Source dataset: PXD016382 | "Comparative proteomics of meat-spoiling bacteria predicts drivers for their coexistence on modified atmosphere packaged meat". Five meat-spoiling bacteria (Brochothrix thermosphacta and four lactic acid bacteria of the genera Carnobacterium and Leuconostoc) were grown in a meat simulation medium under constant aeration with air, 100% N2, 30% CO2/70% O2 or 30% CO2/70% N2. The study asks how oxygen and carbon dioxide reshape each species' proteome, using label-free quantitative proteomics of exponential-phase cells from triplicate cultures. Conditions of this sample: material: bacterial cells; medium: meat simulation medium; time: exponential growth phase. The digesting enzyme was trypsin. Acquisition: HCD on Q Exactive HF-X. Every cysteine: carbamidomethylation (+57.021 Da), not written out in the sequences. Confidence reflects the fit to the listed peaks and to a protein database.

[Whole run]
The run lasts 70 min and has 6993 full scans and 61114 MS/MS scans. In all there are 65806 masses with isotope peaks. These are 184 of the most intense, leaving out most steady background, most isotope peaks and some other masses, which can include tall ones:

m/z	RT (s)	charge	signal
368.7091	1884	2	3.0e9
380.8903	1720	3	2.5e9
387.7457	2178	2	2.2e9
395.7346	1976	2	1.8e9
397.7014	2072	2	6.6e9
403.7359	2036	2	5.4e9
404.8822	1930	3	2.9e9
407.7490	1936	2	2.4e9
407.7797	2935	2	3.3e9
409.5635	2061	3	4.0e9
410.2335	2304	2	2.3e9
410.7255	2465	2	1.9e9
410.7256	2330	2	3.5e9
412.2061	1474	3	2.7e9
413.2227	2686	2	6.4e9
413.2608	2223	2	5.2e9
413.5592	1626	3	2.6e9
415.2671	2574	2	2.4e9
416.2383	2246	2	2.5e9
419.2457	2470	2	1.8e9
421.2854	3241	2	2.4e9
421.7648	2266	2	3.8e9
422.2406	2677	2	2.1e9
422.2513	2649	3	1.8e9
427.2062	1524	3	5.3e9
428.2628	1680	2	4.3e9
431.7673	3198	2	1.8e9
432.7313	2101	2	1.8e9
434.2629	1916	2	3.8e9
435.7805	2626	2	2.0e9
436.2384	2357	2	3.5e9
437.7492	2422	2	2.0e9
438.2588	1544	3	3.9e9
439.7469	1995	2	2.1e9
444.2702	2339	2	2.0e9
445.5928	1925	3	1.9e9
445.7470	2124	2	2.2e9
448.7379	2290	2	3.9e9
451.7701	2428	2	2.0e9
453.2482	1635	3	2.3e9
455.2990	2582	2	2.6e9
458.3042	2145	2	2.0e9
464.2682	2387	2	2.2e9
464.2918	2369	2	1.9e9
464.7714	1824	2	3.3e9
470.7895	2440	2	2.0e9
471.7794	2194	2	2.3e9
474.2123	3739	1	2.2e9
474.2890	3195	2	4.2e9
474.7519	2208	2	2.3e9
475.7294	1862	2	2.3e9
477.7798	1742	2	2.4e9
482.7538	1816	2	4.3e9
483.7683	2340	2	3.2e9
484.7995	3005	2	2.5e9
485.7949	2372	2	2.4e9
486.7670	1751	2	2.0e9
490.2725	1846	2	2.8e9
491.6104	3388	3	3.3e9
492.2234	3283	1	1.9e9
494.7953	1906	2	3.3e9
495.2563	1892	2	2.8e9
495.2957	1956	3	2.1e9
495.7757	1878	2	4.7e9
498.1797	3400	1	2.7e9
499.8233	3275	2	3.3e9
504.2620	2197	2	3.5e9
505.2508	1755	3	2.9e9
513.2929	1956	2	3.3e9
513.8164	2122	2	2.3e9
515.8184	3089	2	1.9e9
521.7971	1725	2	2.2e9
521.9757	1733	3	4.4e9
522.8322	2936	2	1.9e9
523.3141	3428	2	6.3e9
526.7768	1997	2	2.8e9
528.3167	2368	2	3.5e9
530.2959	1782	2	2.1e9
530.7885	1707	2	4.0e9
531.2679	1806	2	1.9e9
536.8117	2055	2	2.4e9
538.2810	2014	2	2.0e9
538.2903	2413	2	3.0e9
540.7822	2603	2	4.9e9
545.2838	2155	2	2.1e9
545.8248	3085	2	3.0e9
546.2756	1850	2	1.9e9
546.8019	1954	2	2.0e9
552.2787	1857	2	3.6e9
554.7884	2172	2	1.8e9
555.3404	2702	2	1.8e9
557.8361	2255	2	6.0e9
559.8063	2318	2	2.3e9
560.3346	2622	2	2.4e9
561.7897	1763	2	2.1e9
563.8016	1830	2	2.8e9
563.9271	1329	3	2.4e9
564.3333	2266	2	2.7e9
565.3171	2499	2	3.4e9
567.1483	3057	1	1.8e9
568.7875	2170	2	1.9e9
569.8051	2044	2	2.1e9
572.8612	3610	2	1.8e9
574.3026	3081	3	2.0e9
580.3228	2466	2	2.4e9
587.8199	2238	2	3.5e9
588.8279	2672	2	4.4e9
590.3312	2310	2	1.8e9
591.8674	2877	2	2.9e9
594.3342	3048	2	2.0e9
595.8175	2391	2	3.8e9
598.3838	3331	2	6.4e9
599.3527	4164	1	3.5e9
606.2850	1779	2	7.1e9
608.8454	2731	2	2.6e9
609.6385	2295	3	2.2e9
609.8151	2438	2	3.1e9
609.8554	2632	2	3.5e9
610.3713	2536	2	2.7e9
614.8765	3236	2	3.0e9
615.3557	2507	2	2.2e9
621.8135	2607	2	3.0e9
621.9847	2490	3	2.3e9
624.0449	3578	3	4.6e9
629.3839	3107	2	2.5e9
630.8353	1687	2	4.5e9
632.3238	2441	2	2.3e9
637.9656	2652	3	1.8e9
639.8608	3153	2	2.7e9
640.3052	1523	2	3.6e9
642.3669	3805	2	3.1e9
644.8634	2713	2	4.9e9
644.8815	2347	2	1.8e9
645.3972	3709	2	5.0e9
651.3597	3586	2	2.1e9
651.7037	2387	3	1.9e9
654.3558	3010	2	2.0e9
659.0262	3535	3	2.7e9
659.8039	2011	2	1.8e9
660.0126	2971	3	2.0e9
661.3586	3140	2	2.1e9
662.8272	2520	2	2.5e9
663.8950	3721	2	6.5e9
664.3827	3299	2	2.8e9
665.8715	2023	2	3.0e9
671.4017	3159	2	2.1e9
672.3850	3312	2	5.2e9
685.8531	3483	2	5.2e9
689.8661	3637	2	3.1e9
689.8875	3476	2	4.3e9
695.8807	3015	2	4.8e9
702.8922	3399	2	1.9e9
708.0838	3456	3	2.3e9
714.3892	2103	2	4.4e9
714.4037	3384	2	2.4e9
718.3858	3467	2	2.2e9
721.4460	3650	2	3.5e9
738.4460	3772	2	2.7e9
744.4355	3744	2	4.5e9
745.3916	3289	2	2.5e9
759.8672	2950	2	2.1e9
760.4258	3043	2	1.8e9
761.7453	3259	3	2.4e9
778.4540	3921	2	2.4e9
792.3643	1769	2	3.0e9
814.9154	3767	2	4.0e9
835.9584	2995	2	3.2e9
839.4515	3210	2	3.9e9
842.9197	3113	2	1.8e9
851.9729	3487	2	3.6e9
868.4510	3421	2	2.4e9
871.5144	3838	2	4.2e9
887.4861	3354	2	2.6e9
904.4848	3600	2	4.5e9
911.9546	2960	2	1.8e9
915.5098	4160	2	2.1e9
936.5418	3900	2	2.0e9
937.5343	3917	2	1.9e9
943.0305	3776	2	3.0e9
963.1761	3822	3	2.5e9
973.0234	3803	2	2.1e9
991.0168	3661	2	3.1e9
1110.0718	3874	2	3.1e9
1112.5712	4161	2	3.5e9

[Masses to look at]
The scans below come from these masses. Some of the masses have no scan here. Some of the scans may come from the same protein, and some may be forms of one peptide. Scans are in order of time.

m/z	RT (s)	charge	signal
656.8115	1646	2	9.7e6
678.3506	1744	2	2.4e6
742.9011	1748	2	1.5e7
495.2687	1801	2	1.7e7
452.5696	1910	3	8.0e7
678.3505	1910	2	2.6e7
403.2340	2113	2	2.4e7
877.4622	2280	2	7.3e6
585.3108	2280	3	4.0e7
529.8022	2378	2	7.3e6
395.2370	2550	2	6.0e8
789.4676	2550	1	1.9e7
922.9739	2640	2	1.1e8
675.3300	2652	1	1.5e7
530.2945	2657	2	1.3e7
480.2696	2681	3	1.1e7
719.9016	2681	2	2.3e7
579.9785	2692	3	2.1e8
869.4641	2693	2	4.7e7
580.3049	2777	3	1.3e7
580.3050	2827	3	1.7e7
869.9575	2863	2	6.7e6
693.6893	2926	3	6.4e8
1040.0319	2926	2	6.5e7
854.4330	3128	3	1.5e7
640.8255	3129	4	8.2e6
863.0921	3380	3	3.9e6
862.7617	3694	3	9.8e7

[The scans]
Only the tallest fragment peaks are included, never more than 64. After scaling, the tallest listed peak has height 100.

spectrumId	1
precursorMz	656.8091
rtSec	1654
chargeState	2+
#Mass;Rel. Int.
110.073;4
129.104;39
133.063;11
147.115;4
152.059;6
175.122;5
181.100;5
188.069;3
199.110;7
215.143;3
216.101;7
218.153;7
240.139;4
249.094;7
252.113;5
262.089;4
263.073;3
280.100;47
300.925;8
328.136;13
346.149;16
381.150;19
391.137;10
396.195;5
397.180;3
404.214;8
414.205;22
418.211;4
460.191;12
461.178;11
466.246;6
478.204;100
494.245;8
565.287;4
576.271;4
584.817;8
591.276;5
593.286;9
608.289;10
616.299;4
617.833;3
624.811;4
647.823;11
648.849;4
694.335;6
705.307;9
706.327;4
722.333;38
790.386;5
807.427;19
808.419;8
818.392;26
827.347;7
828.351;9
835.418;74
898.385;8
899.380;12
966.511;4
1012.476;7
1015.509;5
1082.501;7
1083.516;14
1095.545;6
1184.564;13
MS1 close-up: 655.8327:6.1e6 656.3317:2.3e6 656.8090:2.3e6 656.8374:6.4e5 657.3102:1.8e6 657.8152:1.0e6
Suggested sequence: IENHNNIPTM(ox)N
Probability correct: 0.99
Other candidates: nothing close
Protein: Helix-turn-helix transcriptional regulator (CKN69_05805, A0A2R8A313)
Explained peaks:
H immonium 110.073
y(1) 133.063
internal PT-H2O 181.100
internal PT 199.110
a(2) 215.143
y(2)-CH4SO 216.101
internal TM(ox) 249.094
internal NH 252.113
y(2)-H2O 262.089
y(2)-NH3 263.073
y(2) 280.100
internal PTM(ox)-H2O 328.136
internal PTM(ox) 346.149
y(3) 381.150
y(4)-CH4SO 414.205
b(7) 2+ 418.211
y(4)-H2O 460.191
y(4)-NH3 461.178
a(4) 466.246
y(4) 478.204
b(4) 494.245
b(5) 608.289
parent-CH4SO 2+ 624.811
a(6) 694.335
b(6)-NH3 705.307
b(6) 722.333
a(7) 807.427
b(7)-NH3 818.392
b(7) 835.418
b(9)-H2O 1015.509

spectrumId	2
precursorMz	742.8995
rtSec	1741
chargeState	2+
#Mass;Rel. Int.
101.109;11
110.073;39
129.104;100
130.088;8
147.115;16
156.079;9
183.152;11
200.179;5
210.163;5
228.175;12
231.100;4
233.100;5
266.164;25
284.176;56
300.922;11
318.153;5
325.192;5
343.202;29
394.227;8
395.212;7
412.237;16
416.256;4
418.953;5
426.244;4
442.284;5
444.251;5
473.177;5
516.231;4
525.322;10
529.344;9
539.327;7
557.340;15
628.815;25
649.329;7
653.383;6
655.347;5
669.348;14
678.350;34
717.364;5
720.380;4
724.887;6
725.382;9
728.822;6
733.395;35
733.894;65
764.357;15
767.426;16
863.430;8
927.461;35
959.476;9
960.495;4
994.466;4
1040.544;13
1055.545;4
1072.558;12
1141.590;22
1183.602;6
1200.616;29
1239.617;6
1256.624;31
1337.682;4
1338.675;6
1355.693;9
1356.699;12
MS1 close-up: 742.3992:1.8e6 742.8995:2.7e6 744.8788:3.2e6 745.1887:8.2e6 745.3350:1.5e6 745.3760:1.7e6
Suggested sequence: KVDTLCNQLQHK via the M+1 peak
Probability correct: 0.99
Other candidates: nothing close
Protein: Helix-turn-helix transcriptional regulator (CKN69_05805, A0A2R8A313)
Explained peaks:
a(1) 101.109
H immonium 110.073
y(1)-H2O 129.104
y(1)-NH3 130.088
y(1) 147.115
a(2) 200.179
b(2)-H2O 210.163
b(2) 228.175
y(2)-H2O 266.164
y(2) 284.176
b(3)-H2O 325.192
b(3) 343.202
y(3)-H2O 394.227
y(3)-NH3 395.212
y(3) 412.237
a(4) 416.256
b(4)-H2O 426.244
b(4) 444.251
internal LCNQ 516.231
y(4) 525.322
a(5) 529.344
b(5)-H2O 539.327
b(5) 557.340
y(10) 2+ 628.815
y(5) 653.383
b(11) 2+ 669.348
y(11) 2+ 678.350
b(6) 717.364
parent-H2O 2+ 733.395
parent-H2O 2+ M+1 733.894
y(6) 767.426
y(7) 927.461
b(8) 959.476
y(8) 1040.544
b(9)-NH3 1055.545
b(9) 1072.558
y(9) 1141.590
b(10)-NH3 1183.602
b(10) 1200.616
y(10) 1256.624
b(11) 1337.682
y(11)-NH3 1338.675
y(11) 1355.693
y(11) M+1 1356.699

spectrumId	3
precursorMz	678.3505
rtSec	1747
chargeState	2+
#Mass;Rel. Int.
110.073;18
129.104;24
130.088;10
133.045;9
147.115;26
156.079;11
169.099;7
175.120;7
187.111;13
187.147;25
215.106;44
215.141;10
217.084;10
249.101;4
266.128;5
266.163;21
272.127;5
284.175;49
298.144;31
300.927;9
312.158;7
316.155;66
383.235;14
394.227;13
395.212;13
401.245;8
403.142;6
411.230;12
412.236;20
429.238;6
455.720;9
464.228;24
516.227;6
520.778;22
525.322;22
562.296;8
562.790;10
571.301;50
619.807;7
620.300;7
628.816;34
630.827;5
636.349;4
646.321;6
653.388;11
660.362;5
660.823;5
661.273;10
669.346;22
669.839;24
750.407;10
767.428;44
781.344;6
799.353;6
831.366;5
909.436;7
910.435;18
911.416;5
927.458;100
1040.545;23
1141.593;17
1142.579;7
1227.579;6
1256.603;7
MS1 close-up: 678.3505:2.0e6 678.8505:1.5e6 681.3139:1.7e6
Suggested sequence: VDTLCNQLQHK
Probability correct: 0.99
Other candidates: nothing close
Protein: Helix-turn-helix transcriptional regulator (CKN69_05805, A0A2R8A313)
Explained peaks:
H immonium 110.073
y(1)-H2O 129.104
y(1)-NH3 130.088
C(cam) immonium 133.045
y(1) 147.115
a(2) 187.111
internal TL-CO 187.147
b(2) 215.106
internal TL 215.141
internal DT 217.084
internal QH 266.128
y(2)-H2O 266.163
y(2) 284.175
b(3)-H2O 298.144
b(3) 316.155
y(3)-H2O 394.227
y(3)-NH3 395.212
a(4) 401.245
internal CNQ 403.142
b(4)-H2O 411.230
y(3) 412.236
b(4) 429.238
y(7)-NH3 2+ 455.720
y(8) 2+ 520.778
y(4) 525.322
y(9)-H2O 2+ 562.296
y(9)-NH3 2+ 562.790
y(9) 2+ 571.301
y(10)-H2O 2+ 619.807
y(10)-NH3 2+ 620.300
y(10) 2+ 628.816
y(5)-NH3 636.349
y(5) 653.388
parent-H2O 2+ 669.346
parent-NH3 2+ 669.839
y(6)-NH3 750.407
y(6) 767.428
y(7)-NH3 910.435
y(7) 927.458
y(8) 1040.545
y(9) 1141.593

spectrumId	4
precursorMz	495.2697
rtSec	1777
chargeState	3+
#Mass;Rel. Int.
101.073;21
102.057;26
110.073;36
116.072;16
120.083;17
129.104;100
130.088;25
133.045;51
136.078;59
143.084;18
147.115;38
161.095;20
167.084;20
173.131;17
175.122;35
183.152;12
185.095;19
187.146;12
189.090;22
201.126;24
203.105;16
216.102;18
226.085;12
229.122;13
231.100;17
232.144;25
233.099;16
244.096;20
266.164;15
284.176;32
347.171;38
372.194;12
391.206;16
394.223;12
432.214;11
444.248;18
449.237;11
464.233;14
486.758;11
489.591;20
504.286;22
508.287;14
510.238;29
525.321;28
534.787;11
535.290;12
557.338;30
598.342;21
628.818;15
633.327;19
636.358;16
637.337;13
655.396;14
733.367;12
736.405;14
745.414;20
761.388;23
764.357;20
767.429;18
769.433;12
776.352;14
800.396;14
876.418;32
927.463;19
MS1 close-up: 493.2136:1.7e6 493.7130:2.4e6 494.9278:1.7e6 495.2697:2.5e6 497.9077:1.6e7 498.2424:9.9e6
Compared with scan 3, the neutral mass is about 128.10 Da heavier. Recurring here: scan 3's y(1), y(2), y(4), y(6), y(7) and y(10) 2+. Moved by the same mass: scan 3's b(3) to 444.248 (b(4) here), b(4) to 557.338 (b(5) here).
Suggested sequence: KVDTLCNQLQHK
Probability correct: 0.99
Other candidates: nothing close
Protein: Helix-turn-helix transcriptional regulator (CKN69_05805, A0A2R8A313)
Explained peaks:
Q immonium 101.073
H immonium 110.073
y(1)-H2O 129.104
y(1)-NH3 130.088
C(cam) immonium 133.045
y(1) 147.115
y(2)-H2O 266.164
y(2) 284.176
y(3)-H2O 394.223
b(4) 444.248
y(7) 2+ 464.233
parent-NH3 3+ 489.591
y(4) 525.321
b(5) 557.338
y(10) 2+ 628.818
y(5)-NH3 636.358
y(6) 767.429
y(7) 927.463
Another precursor seems to contribute: IDQEITDR (2+), giving y(1) 175.122, b(2) 229.122, y(4) 504.286, y(5) 633.327, y(6) 761.388, y(7) 876.418

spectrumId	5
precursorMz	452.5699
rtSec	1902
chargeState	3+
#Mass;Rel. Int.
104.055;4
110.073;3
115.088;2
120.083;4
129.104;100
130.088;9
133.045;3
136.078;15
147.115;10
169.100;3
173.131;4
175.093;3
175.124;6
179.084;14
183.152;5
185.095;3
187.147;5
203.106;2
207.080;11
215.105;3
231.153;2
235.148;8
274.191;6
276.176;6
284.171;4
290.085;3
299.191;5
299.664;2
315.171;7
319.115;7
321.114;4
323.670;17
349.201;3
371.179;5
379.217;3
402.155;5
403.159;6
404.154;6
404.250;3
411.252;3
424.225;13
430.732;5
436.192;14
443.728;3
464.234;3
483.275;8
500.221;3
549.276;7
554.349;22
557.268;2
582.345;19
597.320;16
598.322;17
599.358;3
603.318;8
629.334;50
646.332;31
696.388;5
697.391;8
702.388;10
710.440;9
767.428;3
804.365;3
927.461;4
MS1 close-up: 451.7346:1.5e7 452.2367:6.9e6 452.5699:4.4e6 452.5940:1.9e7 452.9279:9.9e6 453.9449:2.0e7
Same neutral mass as scan 3, at another charge, but 3 min later. The peaks in common include scan 3's b(2), y(1), y(6) and y(7).
Suggested sequence: VDTLCNQLQHK
Probability correct: 0.90
Other candidates: nothing close
Protein: Helix-turn-helix transcriptional regulator (CKN69_05805, A0A2R8A313)
Explained peaks:
H immonium 110.073
y(1)-H2O 129.104
y(1)-NH3 130.088
C(cam) immonium 133.045
y(1) 147.115
b(2) 215.105
y(7) 2+ 464.234
y(6) 767.428
y(7) 927.461

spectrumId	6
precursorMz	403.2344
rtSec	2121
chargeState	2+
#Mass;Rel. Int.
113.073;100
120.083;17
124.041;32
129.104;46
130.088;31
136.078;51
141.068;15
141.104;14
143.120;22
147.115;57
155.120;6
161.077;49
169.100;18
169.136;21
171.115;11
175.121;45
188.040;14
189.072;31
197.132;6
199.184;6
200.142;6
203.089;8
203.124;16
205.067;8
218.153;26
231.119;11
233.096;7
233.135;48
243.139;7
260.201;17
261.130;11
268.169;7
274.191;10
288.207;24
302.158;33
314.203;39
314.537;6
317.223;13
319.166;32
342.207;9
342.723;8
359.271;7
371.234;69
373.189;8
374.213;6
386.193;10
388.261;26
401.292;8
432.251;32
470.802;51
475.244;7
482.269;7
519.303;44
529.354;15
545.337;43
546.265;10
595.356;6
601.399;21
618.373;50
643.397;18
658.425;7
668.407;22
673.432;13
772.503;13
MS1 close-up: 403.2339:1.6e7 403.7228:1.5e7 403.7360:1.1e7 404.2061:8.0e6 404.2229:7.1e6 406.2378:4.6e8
Suggested sequence: M(ox)IILGDK
Probability correct: 0.98
Other candidates: nothing close
Protein: Helix-turn-helix transcriptional regulator (CKN69_05805, A0A2R8A313)
Explained peaks:
y(1)-H2O 129.104
y(1)-NH3 130.088
y(1) 147.115
b(2)-CH4SO 197.132
a(2) 233.135
b(2) 261.130
y(3) 319.166
parent-CH4SO 2+ 371.234
b(3) 374.213
y(4) 432.251
y(5) 545.337
b(6)-CH4SO 595.356
y(6) 658.425
Another precursor seems to contribute: GMVMAVAK (2+), giving b(2) 189.072, y(2) 218.153, y(3) 317.223, y(4) 388.261, y(5) 519.303, y(6) 618.373

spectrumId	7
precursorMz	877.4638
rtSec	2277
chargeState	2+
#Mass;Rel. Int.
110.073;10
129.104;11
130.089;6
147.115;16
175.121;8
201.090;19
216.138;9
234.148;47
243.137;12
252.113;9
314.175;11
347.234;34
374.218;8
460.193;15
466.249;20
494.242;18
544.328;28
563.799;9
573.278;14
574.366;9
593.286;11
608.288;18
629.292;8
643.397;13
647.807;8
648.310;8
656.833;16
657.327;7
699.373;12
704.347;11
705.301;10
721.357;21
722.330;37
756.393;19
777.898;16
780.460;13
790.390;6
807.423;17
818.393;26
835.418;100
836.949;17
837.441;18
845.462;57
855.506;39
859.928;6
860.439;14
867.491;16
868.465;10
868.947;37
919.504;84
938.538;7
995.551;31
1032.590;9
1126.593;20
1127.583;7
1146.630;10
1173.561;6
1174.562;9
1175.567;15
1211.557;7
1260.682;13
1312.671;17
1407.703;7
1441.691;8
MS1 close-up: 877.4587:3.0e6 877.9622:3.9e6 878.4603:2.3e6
Against scan 1, this peptide measures about 441.31 Da heavier. The peaks in common include that scan's b(4), b(5), b(6) and b(7). Shifted by that mass: that scan's y(1) to 574.366 (y(5) here), y(4) to 919.504 (y(8) here).
Suggested sequence: IENHNNIPTM(ox)NILSK
Probability correct: 0.99
Other candidates: nothing close
Protein: Helix-turn-helix transcriptional regulator (CKN69_05805, A0A2R8A313)
Explained peaks:
H immonium 110.073
y(1)-H2O 129.104
y(1)-NH3 130.089
y(1) 147.115
y(2)-H2O 216.138
y(2) 234.148
b(2) 243.137
internal NH 252.113
y(3) 347.234
internal PTM(ox)N 460.193
a(4) 466.249
b(4) 494.242
internal PTM(ox)NI 573.278
y(5) 574.366
b(5) 608.288
b(11) 2+ 647.807
b(11) 2+ M+1 648.310
y(12) 2+ 699.373
b(12) 2+ 704.347
b(6)-NH3 705.301
b(6) 722.330
y(13) 2+ 756.393
a(7) 807.423
b(7)-NH3 818.393
b(7) 835.418
parent-CH4SO 2+ 845.462
y(8)-CH4SO 855.506
parent-NH3 2+ 868.947
y(8) 919.504
y(9) 1032.590
y(10) 1146.630
y(11) 1260.682
Another precursor seems to contribute: AEIEGEMGASHVGLQAR (2+), giving y(1) 175.121, b(2) 201.090, b(3) 314.175, y(3) 374.218, y(5) 544.328, y(6) 643.397, y(7) 780.460, y(8) 867.491, y(10) 995.551, y(11) 1126.593, b(12) 1211.557

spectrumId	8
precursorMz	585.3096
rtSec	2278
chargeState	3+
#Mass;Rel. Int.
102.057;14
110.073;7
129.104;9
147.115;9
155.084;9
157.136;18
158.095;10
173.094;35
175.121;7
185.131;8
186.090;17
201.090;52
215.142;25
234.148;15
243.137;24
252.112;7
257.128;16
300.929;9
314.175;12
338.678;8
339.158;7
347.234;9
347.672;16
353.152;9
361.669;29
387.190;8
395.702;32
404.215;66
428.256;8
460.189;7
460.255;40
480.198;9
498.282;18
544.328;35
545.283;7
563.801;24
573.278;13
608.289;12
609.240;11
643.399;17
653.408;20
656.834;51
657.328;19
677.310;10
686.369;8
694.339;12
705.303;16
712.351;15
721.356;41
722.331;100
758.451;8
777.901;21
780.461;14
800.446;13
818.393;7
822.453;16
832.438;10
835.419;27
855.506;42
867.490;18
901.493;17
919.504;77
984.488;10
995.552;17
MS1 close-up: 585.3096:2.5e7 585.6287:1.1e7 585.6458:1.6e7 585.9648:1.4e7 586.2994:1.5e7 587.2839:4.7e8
Same neutral mass as scan 7, at another charge and at about the same time. Recurring here: that scan's b(2), b(5), b(6), b(7), y(1), y(2), y(3) and y(8).
Suggested sequence: IENHNNIPTM(ox)NILSK
Probability correct: 0.99
Other candidates: nothing close
Protein: Helix-turn-helix transcriptional regulator (CKN69_05805, A0A2R8A313)
Explained peaks:
E immonium 102.057
H immonium 110.073
y(1)-H2O 129.104
y(1) 147.115
a(2) 215.142
y(2) 234.148
b(2) 243.137
y(3) 347.234
b(6)-NH3 2+ 353.152
b(6) 2+ 361.669
y(8)-CH4SO 2+ 428.256
internal PTM(ox)N 460.189
y(8) 2+ 460.255
internal NHNN 480.198
internal PTM(ox)NI 573.278
b(5) 608.289
a(6) 694.339
b(6)-NH3 705.303
b(6) 722.331
y(7)-CH4SO 758.451
b(7)-NH3 818.393
y(7) 822.453
b(7) 835.419
y(8)-CH4SO 855.506
y(8)-H2O 901.493
y(8) 919.504

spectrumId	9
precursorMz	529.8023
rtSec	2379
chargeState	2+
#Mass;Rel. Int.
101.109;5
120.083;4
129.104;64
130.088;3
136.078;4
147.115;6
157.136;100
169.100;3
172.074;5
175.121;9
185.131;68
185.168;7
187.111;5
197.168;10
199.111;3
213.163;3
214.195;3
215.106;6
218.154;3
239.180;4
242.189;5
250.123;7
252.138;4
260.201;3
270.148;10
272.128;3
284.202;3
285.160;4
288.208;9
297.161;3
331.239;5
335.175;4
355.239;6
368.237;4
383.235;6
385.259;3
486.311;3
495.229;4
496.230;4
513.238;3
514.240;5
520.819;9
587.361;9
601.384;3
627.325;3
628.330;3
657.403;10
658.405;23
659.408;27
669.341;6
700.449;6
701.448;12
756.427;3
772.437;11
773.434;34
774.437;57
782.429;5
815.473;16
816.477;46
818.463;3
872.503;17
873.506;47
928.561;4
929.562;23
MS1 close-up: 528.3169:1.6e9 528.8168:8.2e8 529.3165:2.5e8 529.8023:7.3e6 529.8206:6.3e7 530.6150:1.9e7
Suggested sequence: NGILNSEIAK
Probability correct: 0.60
Other candidates: nothing close
Protein: D-ribose pyranase (rbsD, A0AAW8R7S7), if the peptide is right
Explained peaks:
K immonium 101.109
y(1)-H2O 129.104
y(1)-NH3 130.088
y(1) 147.115
b(2) 172.074
y(2) 218.154
b(3) 285.160
y(3) 331.239

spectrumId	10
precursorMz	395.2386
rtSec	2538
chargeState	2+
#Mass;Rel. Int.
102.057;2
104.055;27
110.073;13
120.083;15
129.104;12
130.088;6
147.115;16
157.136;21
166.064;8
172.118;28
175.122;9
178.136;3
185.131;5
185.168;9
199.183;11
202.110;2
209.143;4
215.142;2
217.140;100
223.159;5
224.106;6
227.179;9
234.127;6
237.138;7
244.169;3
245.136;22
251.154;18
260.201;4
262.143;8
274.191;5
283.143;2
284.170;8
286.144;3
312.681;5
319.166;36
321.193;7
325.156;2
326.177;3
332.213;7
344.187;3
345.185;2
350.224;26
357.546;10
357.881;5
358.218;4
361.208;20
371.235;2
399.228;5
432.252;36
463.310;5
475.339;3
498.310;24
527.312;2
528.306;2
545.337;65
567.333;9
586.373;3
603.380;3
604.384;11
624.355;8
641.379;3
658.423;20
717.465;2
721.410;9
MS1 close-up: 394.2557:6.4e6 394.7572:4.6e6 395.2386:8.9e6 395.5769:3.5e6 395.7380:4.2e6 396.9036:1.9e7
Against scan 6, the neutral mass is about 15.99 Da lighter. Shared peaks include that scan's y(1), y(3), y(4), y(5) and y(6). Shifted by that mass: scan 6's b(2) to 245.136, b(3) to 358.218.
Suggested sequence: MIILGDK
Probability correct: 0.90
Other candidates: nothing close
Protein: Helix-turn-helix transcriptional regulator (CKN69_05805, A0A2R8A313)
Explained peaks:
M immonium 104.055
y(1)-H2O 129.104
y(1)-NH3 130.088
y(1) 147.115
internal II-CO 199.183
a(2) 217.140
internal II 227.179
b(2) 245.136
y(2) 262.143
internal LGD 286.144
y(3) 319.166
b(3) 358.218
internal ILGD 399.228
y(4) 432.252
y(5)-NH3 528.306
y(5) 545.337
y(6) 658.423

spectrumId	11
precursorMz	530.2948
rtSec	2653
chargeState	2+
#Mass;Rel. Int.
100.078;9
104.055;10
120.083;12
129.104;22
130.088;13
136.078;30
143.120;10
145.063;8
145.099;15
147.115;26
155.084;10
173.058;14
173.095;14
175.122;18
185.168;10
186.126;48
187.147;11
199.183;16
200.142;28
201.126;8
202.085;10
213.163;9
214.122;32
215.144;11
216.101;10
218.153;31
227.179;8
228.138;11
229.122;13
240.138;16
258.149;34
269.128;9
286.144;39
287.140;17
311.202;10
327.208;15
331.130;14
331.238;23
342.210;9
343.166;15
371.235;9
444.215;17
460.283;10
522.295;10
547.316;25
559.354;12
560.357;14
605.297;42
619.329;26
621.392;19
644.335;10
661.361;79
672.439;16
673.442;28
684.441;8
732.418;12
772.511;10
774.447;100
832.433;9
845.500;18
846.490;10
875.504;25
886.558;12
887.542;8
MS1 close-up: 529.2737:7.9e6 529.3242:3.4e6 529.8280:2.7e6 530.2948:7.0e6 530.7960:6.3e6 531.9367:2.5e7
Suggested sequence: N(deam)GILNSEIAK
Probability correct: 0.98
Other candidates: nothing close
Protein: D-ribose pyranase (rbsD, A0AAW8R7S7)
Explained peaks:
y(1)-H2O 129.104
y(1)-NH3 130.088
a(2) 145.063
y(1) 147.115
b(2) 173.058
y(2)-H2O 200.142
y(2)-NH3 201.126
y(2) 218.153
a(3) 258.149
b(3) 286.144
internal NSE 331.130
y(3) 331.238
internal LNSE 444.215
y(4) 460.283
y(5) 547.316
y(6)-NH3 644.335
y(6) 661.361
y(7) 774.447

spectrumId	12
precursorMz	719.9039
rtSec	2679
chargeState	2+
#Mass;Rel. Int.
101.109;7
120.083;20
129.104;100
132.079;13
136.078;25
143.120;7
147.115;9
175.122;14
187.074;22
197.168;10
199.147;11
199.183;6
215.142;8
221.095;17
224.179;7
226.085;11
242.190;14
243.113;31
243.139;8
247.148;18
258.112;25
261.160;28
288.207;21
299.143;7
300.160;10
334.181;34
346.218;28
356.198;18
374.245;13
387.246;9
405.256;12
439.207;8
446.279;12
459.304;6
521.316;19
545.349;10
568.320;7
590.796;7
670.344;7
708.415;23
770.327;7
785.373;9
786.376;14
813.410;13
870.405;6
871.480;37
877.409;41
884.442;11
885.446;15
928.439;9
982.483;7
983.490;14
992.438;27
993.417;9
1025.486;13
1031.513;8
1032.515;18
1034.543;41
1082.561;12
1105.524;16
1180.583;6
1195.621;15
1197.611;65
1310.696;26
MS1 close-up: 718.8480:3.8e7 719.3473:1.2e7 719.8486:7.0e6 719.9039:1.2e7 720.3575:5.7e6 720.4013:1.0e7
Suggested sequence: KLYYYYVGITR
Probability correct: 0.99
Other candidates: nothing close
Protein: Helix-turn-helix transcriptional regulator (CKN69_05805, A0A2R8A313)
Explained peaks:
a(1) 101.109
Y immonium 136.078
y(1) 175.122
b(2)-H2O 224.179
b(2) 242.190
b(3)-H2O 387.246
b(3) 405.256
y(4) 446.279
y(5) 545.349
b(4) 568.320
y(9)-NH3 2+ 590.796
y(6) 708.415
y(7) 871.480
y(8) 1034.543
y(9)-NH3 1180.583
y(9) 1197.611
y(10) 1310.696

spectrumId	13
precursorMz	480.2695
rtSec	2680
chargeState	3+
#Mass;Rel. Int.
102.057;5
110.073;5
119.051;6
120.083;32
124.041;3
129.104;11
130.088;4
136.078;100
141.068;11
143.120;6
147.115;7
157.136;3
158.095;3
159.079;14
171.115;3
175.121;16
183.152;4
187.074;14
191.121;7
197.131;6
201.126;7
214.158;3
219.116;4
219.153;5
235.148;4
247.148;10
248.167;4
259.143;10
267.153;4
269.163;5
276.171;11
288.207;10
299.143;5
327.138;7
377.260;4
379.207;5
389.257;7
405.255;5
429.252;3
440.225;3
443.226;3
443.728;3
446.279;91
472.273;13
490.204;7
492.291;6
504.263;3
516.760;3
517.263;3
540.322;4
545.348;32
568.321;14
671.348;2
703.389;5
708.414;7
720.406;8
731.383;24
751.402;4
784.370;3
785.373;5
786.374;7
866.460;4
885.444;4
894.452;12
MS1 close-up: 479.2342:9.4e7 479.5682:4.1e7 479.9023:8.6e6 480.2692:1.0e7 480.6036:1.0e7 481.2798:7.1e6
Same neutral mass as scan 12, at another charge and at about the same time. Recurring here: that scan's b(3), b(4), y(1), y(4), y(5) and y(6).
Suggested sequence: KLYYYYVGITR
Probability correct: 0.99
Other candidates: nothing close
Protein: Helix-turn-helix transcriptional regulator (CKN69_05805, A0A2R8A313)
Explained peaks:
Y immonium 136.078
internal GI-CO 143.120
y(1)-NH3 158.095
internal GI 171.115
y(1) 175.121
y(2)-NH3 259.143
y(2) 276.171
internal YY-CO 299.143
internal YY 327.138
a(3) 377.260
y(3) 389.257
b(3) 405.255
y(4)-NH3 429.252
internal LYY 440.225
y(4) 446.279
internal YYY 490.204
b(8)-NH3 2+ 517.263
a(4) 540.322
y(5) 545.348
b(4) 568.321
a(5) 703.389
y(6) 708.414
b(5) 731.383
a(6) 866.460
b(6) 894.452

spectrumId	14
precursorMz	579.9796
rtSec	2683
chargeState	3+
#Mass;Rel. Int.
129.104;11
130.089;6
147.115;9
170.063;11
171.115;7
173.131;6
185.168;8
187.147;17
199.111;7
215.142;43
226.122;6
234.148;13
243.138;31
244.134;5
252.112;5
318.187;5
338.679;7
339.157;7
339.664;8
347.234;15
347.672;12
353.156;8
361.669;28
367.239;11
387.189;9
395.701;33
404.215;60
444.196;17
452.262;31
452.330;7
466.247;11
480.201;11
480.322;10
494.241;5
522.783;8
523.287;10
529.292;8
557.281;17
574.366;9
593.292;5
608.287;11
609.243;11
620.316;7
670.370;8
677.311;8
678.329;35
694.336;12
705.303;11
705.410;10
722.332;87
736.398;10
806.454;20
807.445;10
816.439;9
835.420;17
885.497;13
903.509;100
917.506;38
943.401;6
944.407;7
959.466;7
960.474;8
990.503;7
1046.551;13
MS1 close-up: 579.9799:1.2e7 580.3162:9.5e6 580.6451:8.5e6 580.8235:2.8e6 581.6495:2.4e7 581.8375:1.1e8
Compared with scan 8, this peptide measures about 15.99 Da lighter. Recurring here: that scan's b(2), b(5), b(6), b(6) 2+, b(7), y(1), y(2) and y(3). Moved by the same mass, divided by the ion's charge: that scan's y(7) to 806.454, y(8) to 903.509, y(8) 2+ to 452.262.
Suggested sequence: IENHNNIPTMNILSK
Probability correct: 0.99
Other candidates: nothing close
Protein: Helix-turn-helix transcriptional regulator (CKN69_05805, A0A2R8A313)
Explained peaks:
y(1)-H2O 129.104
y(1)-NH3 130.089
y(1) 147.115
internal PT-CO 171.115
internal PT 199.111
a(2) 215.142
y(2) 234.148
b(2) 243.138
internal NH 252.112
y(3) 347.234
b(6)-NH3 2+ 353.156
b(6) 2+ 361.669
internal PTMN 444.196
y(8) 2+ 452.262
a(4) 466.247
internal NHNN 480.201
b(4) 494.241
internal PTMNI 557.281
y(5) 574.366
b(5) 608.287
internal PTMNIL 670.370
a(6) 694.336
b(6)-NH3 705.303
y(6) 705.410
b(6) 722.332
y(7) 806.454
b(7) 835.420
y(8)-H2O 885.497
y(8) 903.509

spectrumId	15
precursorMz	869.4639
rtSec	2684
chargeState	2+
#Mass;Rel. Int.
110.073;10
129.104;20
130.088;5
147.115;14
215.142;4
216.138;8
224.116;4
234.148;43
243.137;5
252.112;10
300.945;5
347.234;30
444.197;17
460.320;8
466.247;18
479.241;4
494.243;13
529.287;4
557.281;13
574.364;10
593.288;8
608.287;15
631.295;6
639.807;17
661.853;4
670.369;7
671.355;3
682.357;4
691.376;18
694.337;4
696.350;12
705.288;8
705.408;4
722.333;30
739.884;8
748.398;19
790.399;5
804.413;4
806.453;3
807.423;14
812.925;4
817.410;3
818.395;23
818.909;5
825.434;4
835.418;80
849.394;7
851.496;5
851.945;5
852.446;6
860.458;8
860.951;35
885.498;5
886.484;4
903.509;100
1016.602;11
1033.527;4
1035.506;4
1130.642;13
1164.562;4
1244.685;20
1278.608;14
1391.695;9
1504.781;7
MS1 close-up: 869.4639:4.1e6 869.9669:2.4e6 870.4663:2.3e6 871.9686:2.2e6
Same neutral mass as scan 14, at another charge and at about the same time. Recurring here: that scan's b(7), y(1), y(2), y(3), y(5), y(6), y(7) and y(8).
Suggested sequence: IENHNNIPTMNILSK
Probability correct: 0.99
Other candidates: nothing close
Protein: Helix-turn-helix transcriptional regulator (CKN69_05805, A0A2R8A313)
Explained peaks:
H immonium 110.073
y(1)-H2O 129.104
y(1)-NH3 130.088
y(1) 147.115
a(2) 215.142
y(2)-H2O 216.138
internal NH-CO 224.116
y(2) 234.148
b(2) 243.137
internal NH 252.112
y(3) 347.234
internal PTMN 444.197
y(4) 460.320
a(4) 466.247
internal HNNI 479.241
b(4) 494.243
internal PTMNI 557.281
y(5) 574.364
b(5) 608.287
b(11)-NH3 2+ 631.295
b(11) 2+ 639.807
internal PTMNIL 670.369
y(12) 2+ 691.376
a(6) 694.337
b(12) 2+ 696.350
y(6) 705.408
b(6) 722.333
y(13)-NH3 2+ 739.884
y(13) 2+ 748.398
y(14)-NH3 2+ 804.413
y(7) 806.453
a(7) 807.423
y(14) 2+ 812.925
b(7)-H2O 817.410
b(7)-NH3 818.395
b(7) 835.418
parent-H2O 2+ 860.458
parent-NH3 2+ 860.951
y(8)-H2O 885.498
y(8)-NH3 886.484
y(8) 903.509
y(9) 1016.602
b(9) 1033.527
y(10) 1130.642
b(10) 1164.562
y(11) 1244.685
b(11) 1278.608
b(12) 1391.695
b(13) 1504.781

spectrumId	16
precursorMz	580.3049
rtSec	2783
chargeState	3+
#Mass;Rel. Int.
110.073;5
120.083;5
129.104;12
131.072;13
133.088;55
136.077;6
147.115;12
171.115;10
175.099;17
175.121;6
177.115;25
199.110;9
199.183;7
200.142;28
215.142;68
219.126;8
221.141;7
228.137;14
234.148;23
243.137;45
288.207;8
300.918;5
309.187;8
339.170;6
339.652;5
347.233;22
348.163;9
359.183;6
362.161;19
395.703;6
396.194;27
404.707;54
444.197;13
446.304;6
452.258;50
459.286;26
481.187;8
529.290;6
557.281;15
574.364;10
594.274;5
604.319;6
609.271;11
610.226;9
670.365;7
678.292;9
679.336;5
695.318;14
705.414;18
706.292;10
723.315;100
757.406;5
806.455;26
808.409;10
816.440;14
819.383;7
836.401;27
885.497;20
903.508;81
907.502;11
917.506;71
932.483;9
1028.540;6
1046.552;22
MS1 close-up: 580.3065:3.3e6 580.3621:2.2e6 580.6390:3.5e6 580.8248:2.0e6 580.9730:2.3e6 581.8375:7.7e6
Suggested sequence: IEN(deam)HNNIPTMNILSK
Probability correct: 0.50
Other candidates: IENHN(deam)NIPTMNILSK, 0.45
These differ only in where the modification sits.
Protein: Helix-turn-helix transcriptional regulator (CKN69_05805, A0A2R8A313)
Explained peaks under the best match:
H immonium 110.073
y(1)-H2O 129.104
y(1) 147.115
internal PT-CO 171.115
internal PT 199.110
internal NI-CO 200.142
a(2) 215.142
internal NI 228.137
y(2) 234.148
b(2) 243.137
y(3) 347.233
b(6) 2+ 362.161
internal PTMN 444.197
y(8) 2+ 452.258
internal N(deam)HNN 481.187
internal PTMNI 557.281
y(5) 574.364
b(5) 609.271
internal PTMNIL 670.365
a(6) 695.318
b(6)-NH3 706.292
b(6) 723.315
y(7) 806.455
a(7) 808.409
b(7) 836.401
y(8)-H2O 885.497
y(8) 903.508

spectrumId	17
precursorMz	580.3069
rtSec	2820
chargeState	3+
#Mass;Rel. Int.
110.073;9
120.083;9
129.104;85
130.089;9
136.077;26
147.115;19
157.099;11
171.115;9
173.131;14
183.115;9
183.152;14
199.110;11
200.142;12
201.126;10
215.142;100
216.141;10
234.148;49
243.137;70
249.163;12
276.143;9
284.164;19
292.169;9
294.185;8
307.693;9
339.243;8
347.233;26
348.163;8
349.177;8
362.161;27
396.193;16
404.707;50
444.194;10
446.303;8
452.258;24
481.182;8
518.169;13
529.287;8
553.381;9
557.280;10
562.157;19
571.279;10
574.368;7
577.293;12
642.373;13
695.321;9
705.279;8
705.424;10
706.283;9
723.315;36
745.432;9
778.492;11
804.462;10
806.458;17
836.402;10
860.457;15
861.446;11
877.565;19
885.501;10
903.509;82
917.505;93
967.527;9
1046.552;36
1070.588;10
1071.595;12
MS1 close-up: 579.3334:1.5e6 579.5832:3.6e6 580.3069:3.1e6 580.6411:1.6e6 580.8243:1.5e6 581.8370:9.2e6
Suggested sequence: IENHNN(deam)IPTMNILSK
Probability correct: 0.45
Other candidates: IEN(deam)HNNIPTMNILSK, 0.35; IENHN(deam)NIPTMNILSK, 0.20
These differ only in where the modification sits.
Protein: Helix-turn-helix transcriptional regulator (CKN69_05805, A0A2R8A313)
Explained peaks under the best match:
H immonium 110.073
y(1)-H2O 129.104
y(1)-NH3 130.089
y(1) 147.115
a(2) 215.142
y(2) 234.148
b(2) 243.137
y(3) 347.233
b(6) 2+ 362.161
internal PTMN 444.194
y(8) 2+ 452.258
internal NHNN(deam) 481.182
internal PTMNI 557.280
y(5) 574.368
a(6) 695.321
b(6)-NH3 706.283
b(6) 723.315
y(7) 806.458
b(7) 836.402
y(8)-H2O 885.501
y(8) 903.509

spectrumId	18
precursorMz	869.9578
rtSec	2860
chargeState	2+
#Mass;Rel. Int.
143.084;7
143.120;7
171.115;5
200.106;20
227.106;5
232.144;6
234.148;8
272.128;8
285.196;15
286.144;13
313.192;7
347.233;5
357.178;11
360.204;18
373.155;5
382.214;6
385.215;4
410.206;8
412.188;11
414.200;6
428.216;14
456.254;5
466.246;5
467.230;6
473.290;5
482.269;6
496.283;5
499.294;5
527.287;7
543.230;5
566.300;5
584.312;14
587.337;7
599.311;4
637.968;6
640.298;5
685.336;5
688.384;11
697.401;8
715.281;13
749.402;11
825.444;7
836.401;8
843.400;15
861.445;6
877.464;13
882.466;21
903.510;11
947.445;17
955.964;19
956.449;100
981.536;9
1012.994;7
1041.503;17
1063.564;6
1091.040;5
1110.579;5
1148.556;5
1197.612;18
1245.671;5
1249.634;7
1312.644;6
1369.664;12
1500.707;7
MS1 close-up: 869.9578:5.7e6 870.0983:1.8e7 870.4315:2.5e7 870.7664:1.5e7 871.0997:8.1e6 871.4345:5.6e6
Suggested sequence: IENHN(deam)NIPTMNILSK
Probability correct: 0.40
Other candidates: IENHNN(deam)IPTMNILSK, 0.35
These differ only in where the modification sits.
Protein: Helix-turn-helix transcriptional regulator (CKN69_05805, A0A2R8A313), if the peptide is right
Explained peaks under the best match:
y(2) 234.148
y(3) 347.233
b(3) 357.178
b(8) 2+ 467.230
b(11) 2+ 640.298
y(6)-NH3 688.384
b(7) 836.401
parent-NH3 2+ 861.445
y(8) 903.510
y(11) 1245.671

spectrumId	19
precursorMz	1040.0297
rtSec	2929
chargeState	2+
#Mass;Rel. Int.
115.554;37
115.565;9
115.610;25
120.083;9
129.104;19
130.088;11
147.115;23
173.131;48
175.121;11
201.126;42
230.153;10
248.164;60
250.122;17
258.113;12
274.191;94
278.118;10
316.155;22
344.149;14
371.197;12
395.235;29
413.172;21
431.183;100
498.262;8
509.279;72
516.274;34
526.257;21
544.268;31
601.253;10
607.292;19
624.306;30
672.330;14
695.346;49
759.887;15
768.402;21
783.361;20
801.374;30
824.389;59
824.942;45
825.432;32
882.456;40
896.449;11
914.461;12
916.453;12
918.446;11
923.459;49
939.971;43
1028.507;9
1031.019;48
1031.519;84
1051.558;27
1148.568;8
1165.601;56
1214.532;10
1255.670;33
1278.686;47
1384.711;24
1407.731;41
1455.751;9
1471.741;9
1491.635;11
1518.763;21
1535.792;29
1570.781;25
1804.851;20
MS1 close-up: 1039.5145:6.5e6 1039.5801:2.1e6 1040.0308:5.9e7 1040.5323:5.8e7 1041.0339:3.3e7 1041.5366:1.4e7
Suggested sequence: SIDDIQELNKVEADNFTK
Probability correct: 0.99
Other candidates: nothing close
Protein: Helix-turn-helix transcriptional regulator (CKN69_05805, A0A2R8A313)
Explained peaks:
F immonium 120.083
y(1)-H2O 129.104
y(1)-NH3 130.088
y(1) 147.115
a(2) 173.131
b(2) 201.126
y(2)-H2O 230.153
y(2) 248.164
internal QE 258.113
b(3) 316.155
internal IDD 344.149
internal IQE 371.197
y(3) 395.235
b(4)-H2O 413.172
b(4) 431.183
y(4) 509.279
a(5) 516.274
b(5)-H2O 526.257
b(5) 544.268
y(5) 624.306
b(6) 672.330
y(6) 695.346
y(13)-NH3 2+ 759.887
y(13) 2+ 768.402
b(7)-H2O 783.361
b(7) 801.374
y(7) 824.389
y(14) 2+ 824.942
y(15) 2+ 882.456
b(8)-H2O 896.449
b(8) 914.461
b(16) 2+ 916.453
y(8) 923.459
y(16) 2+ 939.971
b(9) 1028.507
parent-H2O 2+ 1031.019
parent-NH3 2+ 1031.519
y(9) 1051.558
y(10)-NH3 1148.568
y(10) 1165.601
b(11) 1255.670
y(11) 1278.686
b(12) 1384.711
y(12) 1407.731
b(13) 1455.751
y(13)-NH3 1518.763
y(13) 1535.792
b(14) 1570.781

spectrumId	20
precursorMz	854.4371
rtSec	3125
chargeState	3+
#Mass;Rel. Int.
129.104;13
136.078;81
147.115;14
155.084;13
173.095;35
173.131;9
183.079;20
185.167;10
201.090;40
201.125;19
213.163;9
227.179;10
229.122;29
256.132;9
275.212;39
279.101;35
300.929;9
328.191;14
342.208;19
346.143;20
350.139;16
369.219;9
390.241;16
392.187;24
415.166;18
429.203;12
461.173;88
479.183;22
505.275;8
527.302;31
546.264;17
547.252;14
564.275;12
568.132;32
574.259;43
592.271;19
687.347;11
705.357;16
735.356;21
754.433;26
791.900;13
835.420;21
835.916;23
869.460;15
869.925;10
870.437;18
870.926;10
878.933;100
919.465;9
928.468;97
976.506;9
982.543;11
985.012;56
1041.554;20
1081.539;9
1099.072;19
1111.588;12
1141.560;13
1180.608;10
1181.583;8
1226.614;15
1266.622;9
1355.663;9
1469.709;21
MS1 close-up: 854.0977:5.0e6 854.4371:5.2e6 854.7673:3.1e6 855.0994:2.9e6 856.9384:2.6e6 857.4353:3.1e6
Suggested sequence: EAYDLLVSSINEDELDNIHDKK via the M+1 peak
Probability correct: 0.99
Other candidates: nothing close
Protein: Helix-turn-helix transcriptional regulator (CKN69_05805, A0A2R8A313)
Explained peaks:
y(1)-H2O 129.104
Y immonium 136.078
y(1) 147.115
a(2) 173.095
internal SI-CO 173.131
b(2)-H2O 183.079
internal LV-CO 185.167
b(2) 201.090
internal SI 201.125
internal LV 213.163
internal LL 227.179
internal DL 229.122
y(2) 275.212
internal YD 279.101
internal DLL 342.208
b(3)-H2O 346.143
internal AYD 350.139
y(3) 390.241
internal YDL 392.187
b(4)-H2O 461.173
b(4) 479.183
internal YDLL 505.275
y(4) 527.302
a(5) 564.275
b(5)-H2O 574.259
b(5) 592.271
b(6)-H2O 687.347
b(6) 705.357
y(12) 2+ 735.356
y(6) 754.433
y(13) 2+ 791.900
y(14) 2+ 835.420
y(14) 2+ M+1 835.916
y(7) 869.460
y(15)-H2O 2+ 869.925
y(15) 2+ 878.933
y(16)-H2O 2+ 919.465
y(16) 2+ 928.468
y(17)-NH3 2+ 976.506
y(8) 982.543
y(17) 2+ 985.012
y(18) 2+ 1041.554
y(19) 2+ 1099.072
y(9) 1111.588
y(20) 2+ 1180.608
y(10) 1226.614
y(11) 1355.663
y(12) 1469.709

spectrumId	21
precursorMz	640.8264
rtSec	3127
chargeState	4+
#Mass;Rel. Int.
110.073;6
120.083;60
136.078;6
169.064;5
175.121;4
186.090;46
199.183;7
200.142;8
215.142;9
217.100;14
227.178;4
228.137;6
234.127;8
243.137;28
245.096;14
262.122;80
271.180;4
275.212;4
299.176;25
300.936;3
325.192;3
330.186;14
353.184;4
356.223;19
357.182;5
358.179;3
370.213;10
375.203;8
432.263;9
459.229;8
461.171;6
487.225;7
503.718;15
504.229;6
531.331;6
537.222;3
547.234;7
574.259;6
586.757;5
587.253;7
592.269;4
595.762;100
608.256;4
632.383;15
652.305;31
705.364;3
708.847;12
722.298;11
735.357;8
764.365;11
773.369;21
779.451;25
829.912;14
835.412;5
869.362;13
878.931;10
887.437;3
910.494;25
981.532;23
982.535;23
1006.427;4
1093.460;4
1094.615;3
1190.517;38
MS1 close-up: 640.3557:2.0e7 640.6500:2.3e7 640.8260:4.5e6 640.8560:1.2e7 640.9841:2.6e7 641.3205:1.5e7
Suggested sequence: EAYDLLVSSINEDELDNIHDKK
Probability correct: 0.90
Other candidates: nothing close
Protein: Helix-turn-helix transcriptional regulator (CKN69_05805, A0A2R8A313)
Explained peaks:
H immonium 110.073
Y immonium 136.078
y(2) 275.212
b(4)-H2O 461.171
b(5)-H2O 574.259
b(5) 592.269
b(6) 705.364
y(12) 2+ 735.357
y(14) 2+ 835.412
y(15) 2+ 878.931
y(8) 982.535
Another precursor seems to contribute: FNIEIIPSHFNGECSR (3+), giving y(1) 175.121, b(2) 262.122, y(5) 608.256, y(6) 722.298, y(7) 869.362, y(8) 1006.427, y(9) 1093.460, y(10) 1190.517

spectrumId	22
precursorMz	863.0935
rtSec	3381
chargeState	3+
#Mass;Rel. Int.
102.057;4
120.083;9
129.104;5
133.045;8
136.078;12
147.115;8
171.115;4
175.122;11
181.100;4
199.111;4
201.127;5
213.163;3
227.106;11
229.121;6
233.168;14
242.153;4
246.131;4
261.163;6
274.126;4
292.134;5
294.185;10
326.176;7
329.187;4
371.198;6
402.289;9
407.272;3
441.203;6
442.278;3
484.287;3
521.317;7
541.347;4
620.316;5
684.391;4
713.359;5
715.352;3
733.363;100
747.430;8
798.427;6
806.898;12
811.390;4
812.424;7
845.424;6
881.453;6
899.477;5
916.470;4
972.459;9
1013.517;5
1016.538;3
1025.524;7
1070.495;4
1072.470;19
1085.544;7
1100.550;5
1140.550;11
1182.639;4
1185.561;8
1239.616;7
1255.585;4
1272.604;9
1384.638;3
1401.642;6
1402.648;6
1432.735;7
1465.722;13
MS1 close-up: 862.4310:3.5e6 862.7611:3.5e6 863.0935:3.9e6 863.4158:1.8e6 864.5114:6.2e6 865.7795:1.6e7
Suggested sequence: LGAEINDVCIVEGDSNTNYNLFK via the M+2 peak
Probability correct: 0.99
Other candidates: nothing close
Protein: Helix-turn-helix transcriptional regulator (CKN69_05805, A0A2R8A313)
Explained peaks:
E immonium 102.057
F immonium 120.083
y(1)-H2O 129.104
C(cam) immonium 133.045
Y immonium 136.078
y(1) 147.115
b(2) 171.115
b(3) 242.153
y(4) 2+ 261.163
y(2) 294.185
b(4) 371.198
y(3) 407.272
b(5) 484.287
y(4) 521.317
y(5) 684.391
b(7) 713.359
y(6) 798.427
b(8) 812.424
y(7)-H2O 881.453
y(7) 899.477
b(9) 972.459
y(8) 1013.517
b(10) 1085.544
y(9) 1100.550
y(11)-NH3 1255.585
y(11) 1272.604
y(12)-NH3 1384.638
y(12) 1401.642
y(12) M+1 1402.648

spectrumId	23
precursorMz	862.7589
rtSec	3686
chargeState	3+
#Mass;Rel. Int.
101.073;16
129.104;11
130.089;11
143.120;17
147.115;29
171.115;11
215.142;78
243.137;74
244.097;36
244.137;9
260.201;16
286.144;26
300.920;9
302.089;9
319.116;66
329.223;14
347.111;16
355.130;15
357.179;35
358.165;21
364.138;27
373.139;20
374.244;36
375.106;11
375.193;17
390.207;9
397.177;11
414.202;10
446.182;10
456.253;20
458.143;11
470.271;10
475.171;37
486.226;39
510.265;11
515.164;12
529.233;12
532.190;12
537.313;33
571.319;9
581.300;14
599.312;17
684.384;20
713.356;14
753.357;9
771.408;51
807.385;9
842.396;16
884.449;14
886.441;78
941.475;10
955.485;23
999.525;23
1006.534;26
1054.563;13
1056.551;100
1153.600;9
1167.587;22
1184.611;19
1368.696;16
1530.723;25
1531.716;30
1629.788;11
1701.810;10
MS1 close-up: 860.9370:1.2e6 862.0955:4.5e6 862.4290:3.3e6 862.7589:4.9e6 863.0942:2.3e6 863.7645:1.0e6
Suggested sequence: LGAEINDVCIVEGDSNTNYNLFK via the M+1 peak
Probability correct: 0.80
Other candidates: nothing close
Protein: Helix-turn-helix transcriptional regulator (CKN69_05805, A0A2R8A313), if the peptide is right
Explained peaks:
y(1)-H2O 129.104
y(1)-NH3 130.089
a(2) 143.120
y(1) 147.115
b(2) 171.115
b(6)-NH3 581.300
y(5) 684.384
b(7) 713.356
b(11)-NH3 1167.587
b(11) 1184.611

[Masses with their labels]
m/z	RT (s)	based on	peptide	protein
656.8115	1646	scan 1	IENHNNIPTM(ox)N	Helix-turn-helix transcriptional regulator (A0A2R8A313)
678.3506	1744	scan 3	VDTLCNQLQHK	Helix-turn-helix transcriptional regulator (A0A2R8A313)
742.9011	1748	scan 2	KVDTLCNQLQHK via the M+1 peak	Helix-turn-helix transcriptional regulator (A0A2R8A313)
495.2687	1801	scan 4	KVDTLCNQLQHK	Helix-turn-helix transcriptional regulator (A0A2R8A313)
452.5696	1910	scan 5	VDTLCNQLQHK	Helix-turn-helix transcriptional regulator (A0A2R8A313)
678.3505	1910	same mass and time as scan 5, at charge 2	VDTLCNQLQHK	Helix-turn-helix transcriptional regulator (A0A2R8A313)
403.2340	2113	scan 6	M(ox)IILGDK	Helix-turn-helix transcriptional regulator (A0A2R8A313)
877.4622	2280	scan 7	IENHNNIPTM(ox)NILSK	Helix-turn-helix transcriptional regulator (A0A2R8A313)
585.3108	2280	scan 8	IENHNNIPTM(ox)NILSK	Helix-turn-helix transcriptional regulator (A0A2R8A313)
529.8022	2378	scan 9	NGILNSEIAK (uncertain)	rbsD, if the peptide is right
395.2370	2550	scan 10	MIILGDK	Helix-turn-helix transcriptional regulator (A0A2R8A313)
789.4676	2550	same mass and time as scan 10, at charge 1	MIILGDK	Helix-turn-helix transcriptional regulator (A0A2R8A313)
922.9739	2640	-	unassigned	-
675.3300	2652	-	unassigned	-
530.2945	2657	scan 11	N(deam)GILNSEIAK	rbsD
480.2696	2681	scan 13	KLYYYYVGITR	Helix-turn-helix transcriptional regulator (A0A2R8A313)
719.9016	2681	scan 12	KLYYYYVGITR	Helix-turn-helix transcriptional regulator (A0A2R8A313)
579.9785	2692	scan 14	IENHNNIPTMNILSK	Helix-turn-helix transcriptional regulator (A0A2R8A313)
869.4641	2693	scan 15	IENHNNIPTMNILSK	Helix-turn-helix transcriptional regulator (A0A2R8A313)
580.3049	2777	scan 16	IEN(deam)HNNIPTMNILSK (site uncertain)	Helix-turn-helix transcriptional regulator (A0A2R8A313)
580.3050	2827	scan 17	IENHNN(deam)IPTMNILSK (site uncertain)	Helix-turn-helix transcriptional regulator (A0A2R8A313)
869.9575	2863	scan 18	IENHN(deam)NIPTMNILSK (only a guess)	Helix-turn-helix transcriptional regulator (A0A2R8A313), if the peptide is right
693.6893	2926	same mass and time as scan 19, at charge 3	SIDDIQELNKVEADNFTK	Helix-turn-helix transcriptional regulator (A0A2R8A313)
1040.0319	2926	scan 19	SIDDIQELNKVEADNFTK	Helix-turn-helix transcriptional regulator (A0A2R8A313)
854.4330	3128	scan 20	EAYDLLVSSINEDELDNIHDKK via the M+1 peak	Helix-turn-helix transcriptional regulator (A0A2R8A313)
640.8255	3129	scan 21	EAYDLLVSSINEDELDNIHDKK	Helix-turn-helix transcriptional regulator (A0A2R8A313)
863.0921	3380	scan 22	LGAEINDVCIVEGDSNTNYNLFK via the M+2 peak	Helix-turn-helix transcriptional regulator (A0A2R8A313)
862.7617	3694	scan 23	LGAEINDVCIVEGDSNTNYNLFK via the M+1 peak (uncertain)	Helix-turn-helix transcriptional regulator (A0A2R8A313), if the peptide is right

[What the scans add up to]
- Scans 1, 2, 3, 4, 5, 6, 7, 8, 10, 12, 13, 14, 15, 16, 17, 19, 20, 21 and 22: 9 peptides of Helix-turn-helix transcriptional regulator (CKN69_05805, A0A2R8A313). These scans cover residues 1-7, 35-49, 54-120 and 177-194 of its 292 residues. Scans 18 and 23 may belong here too.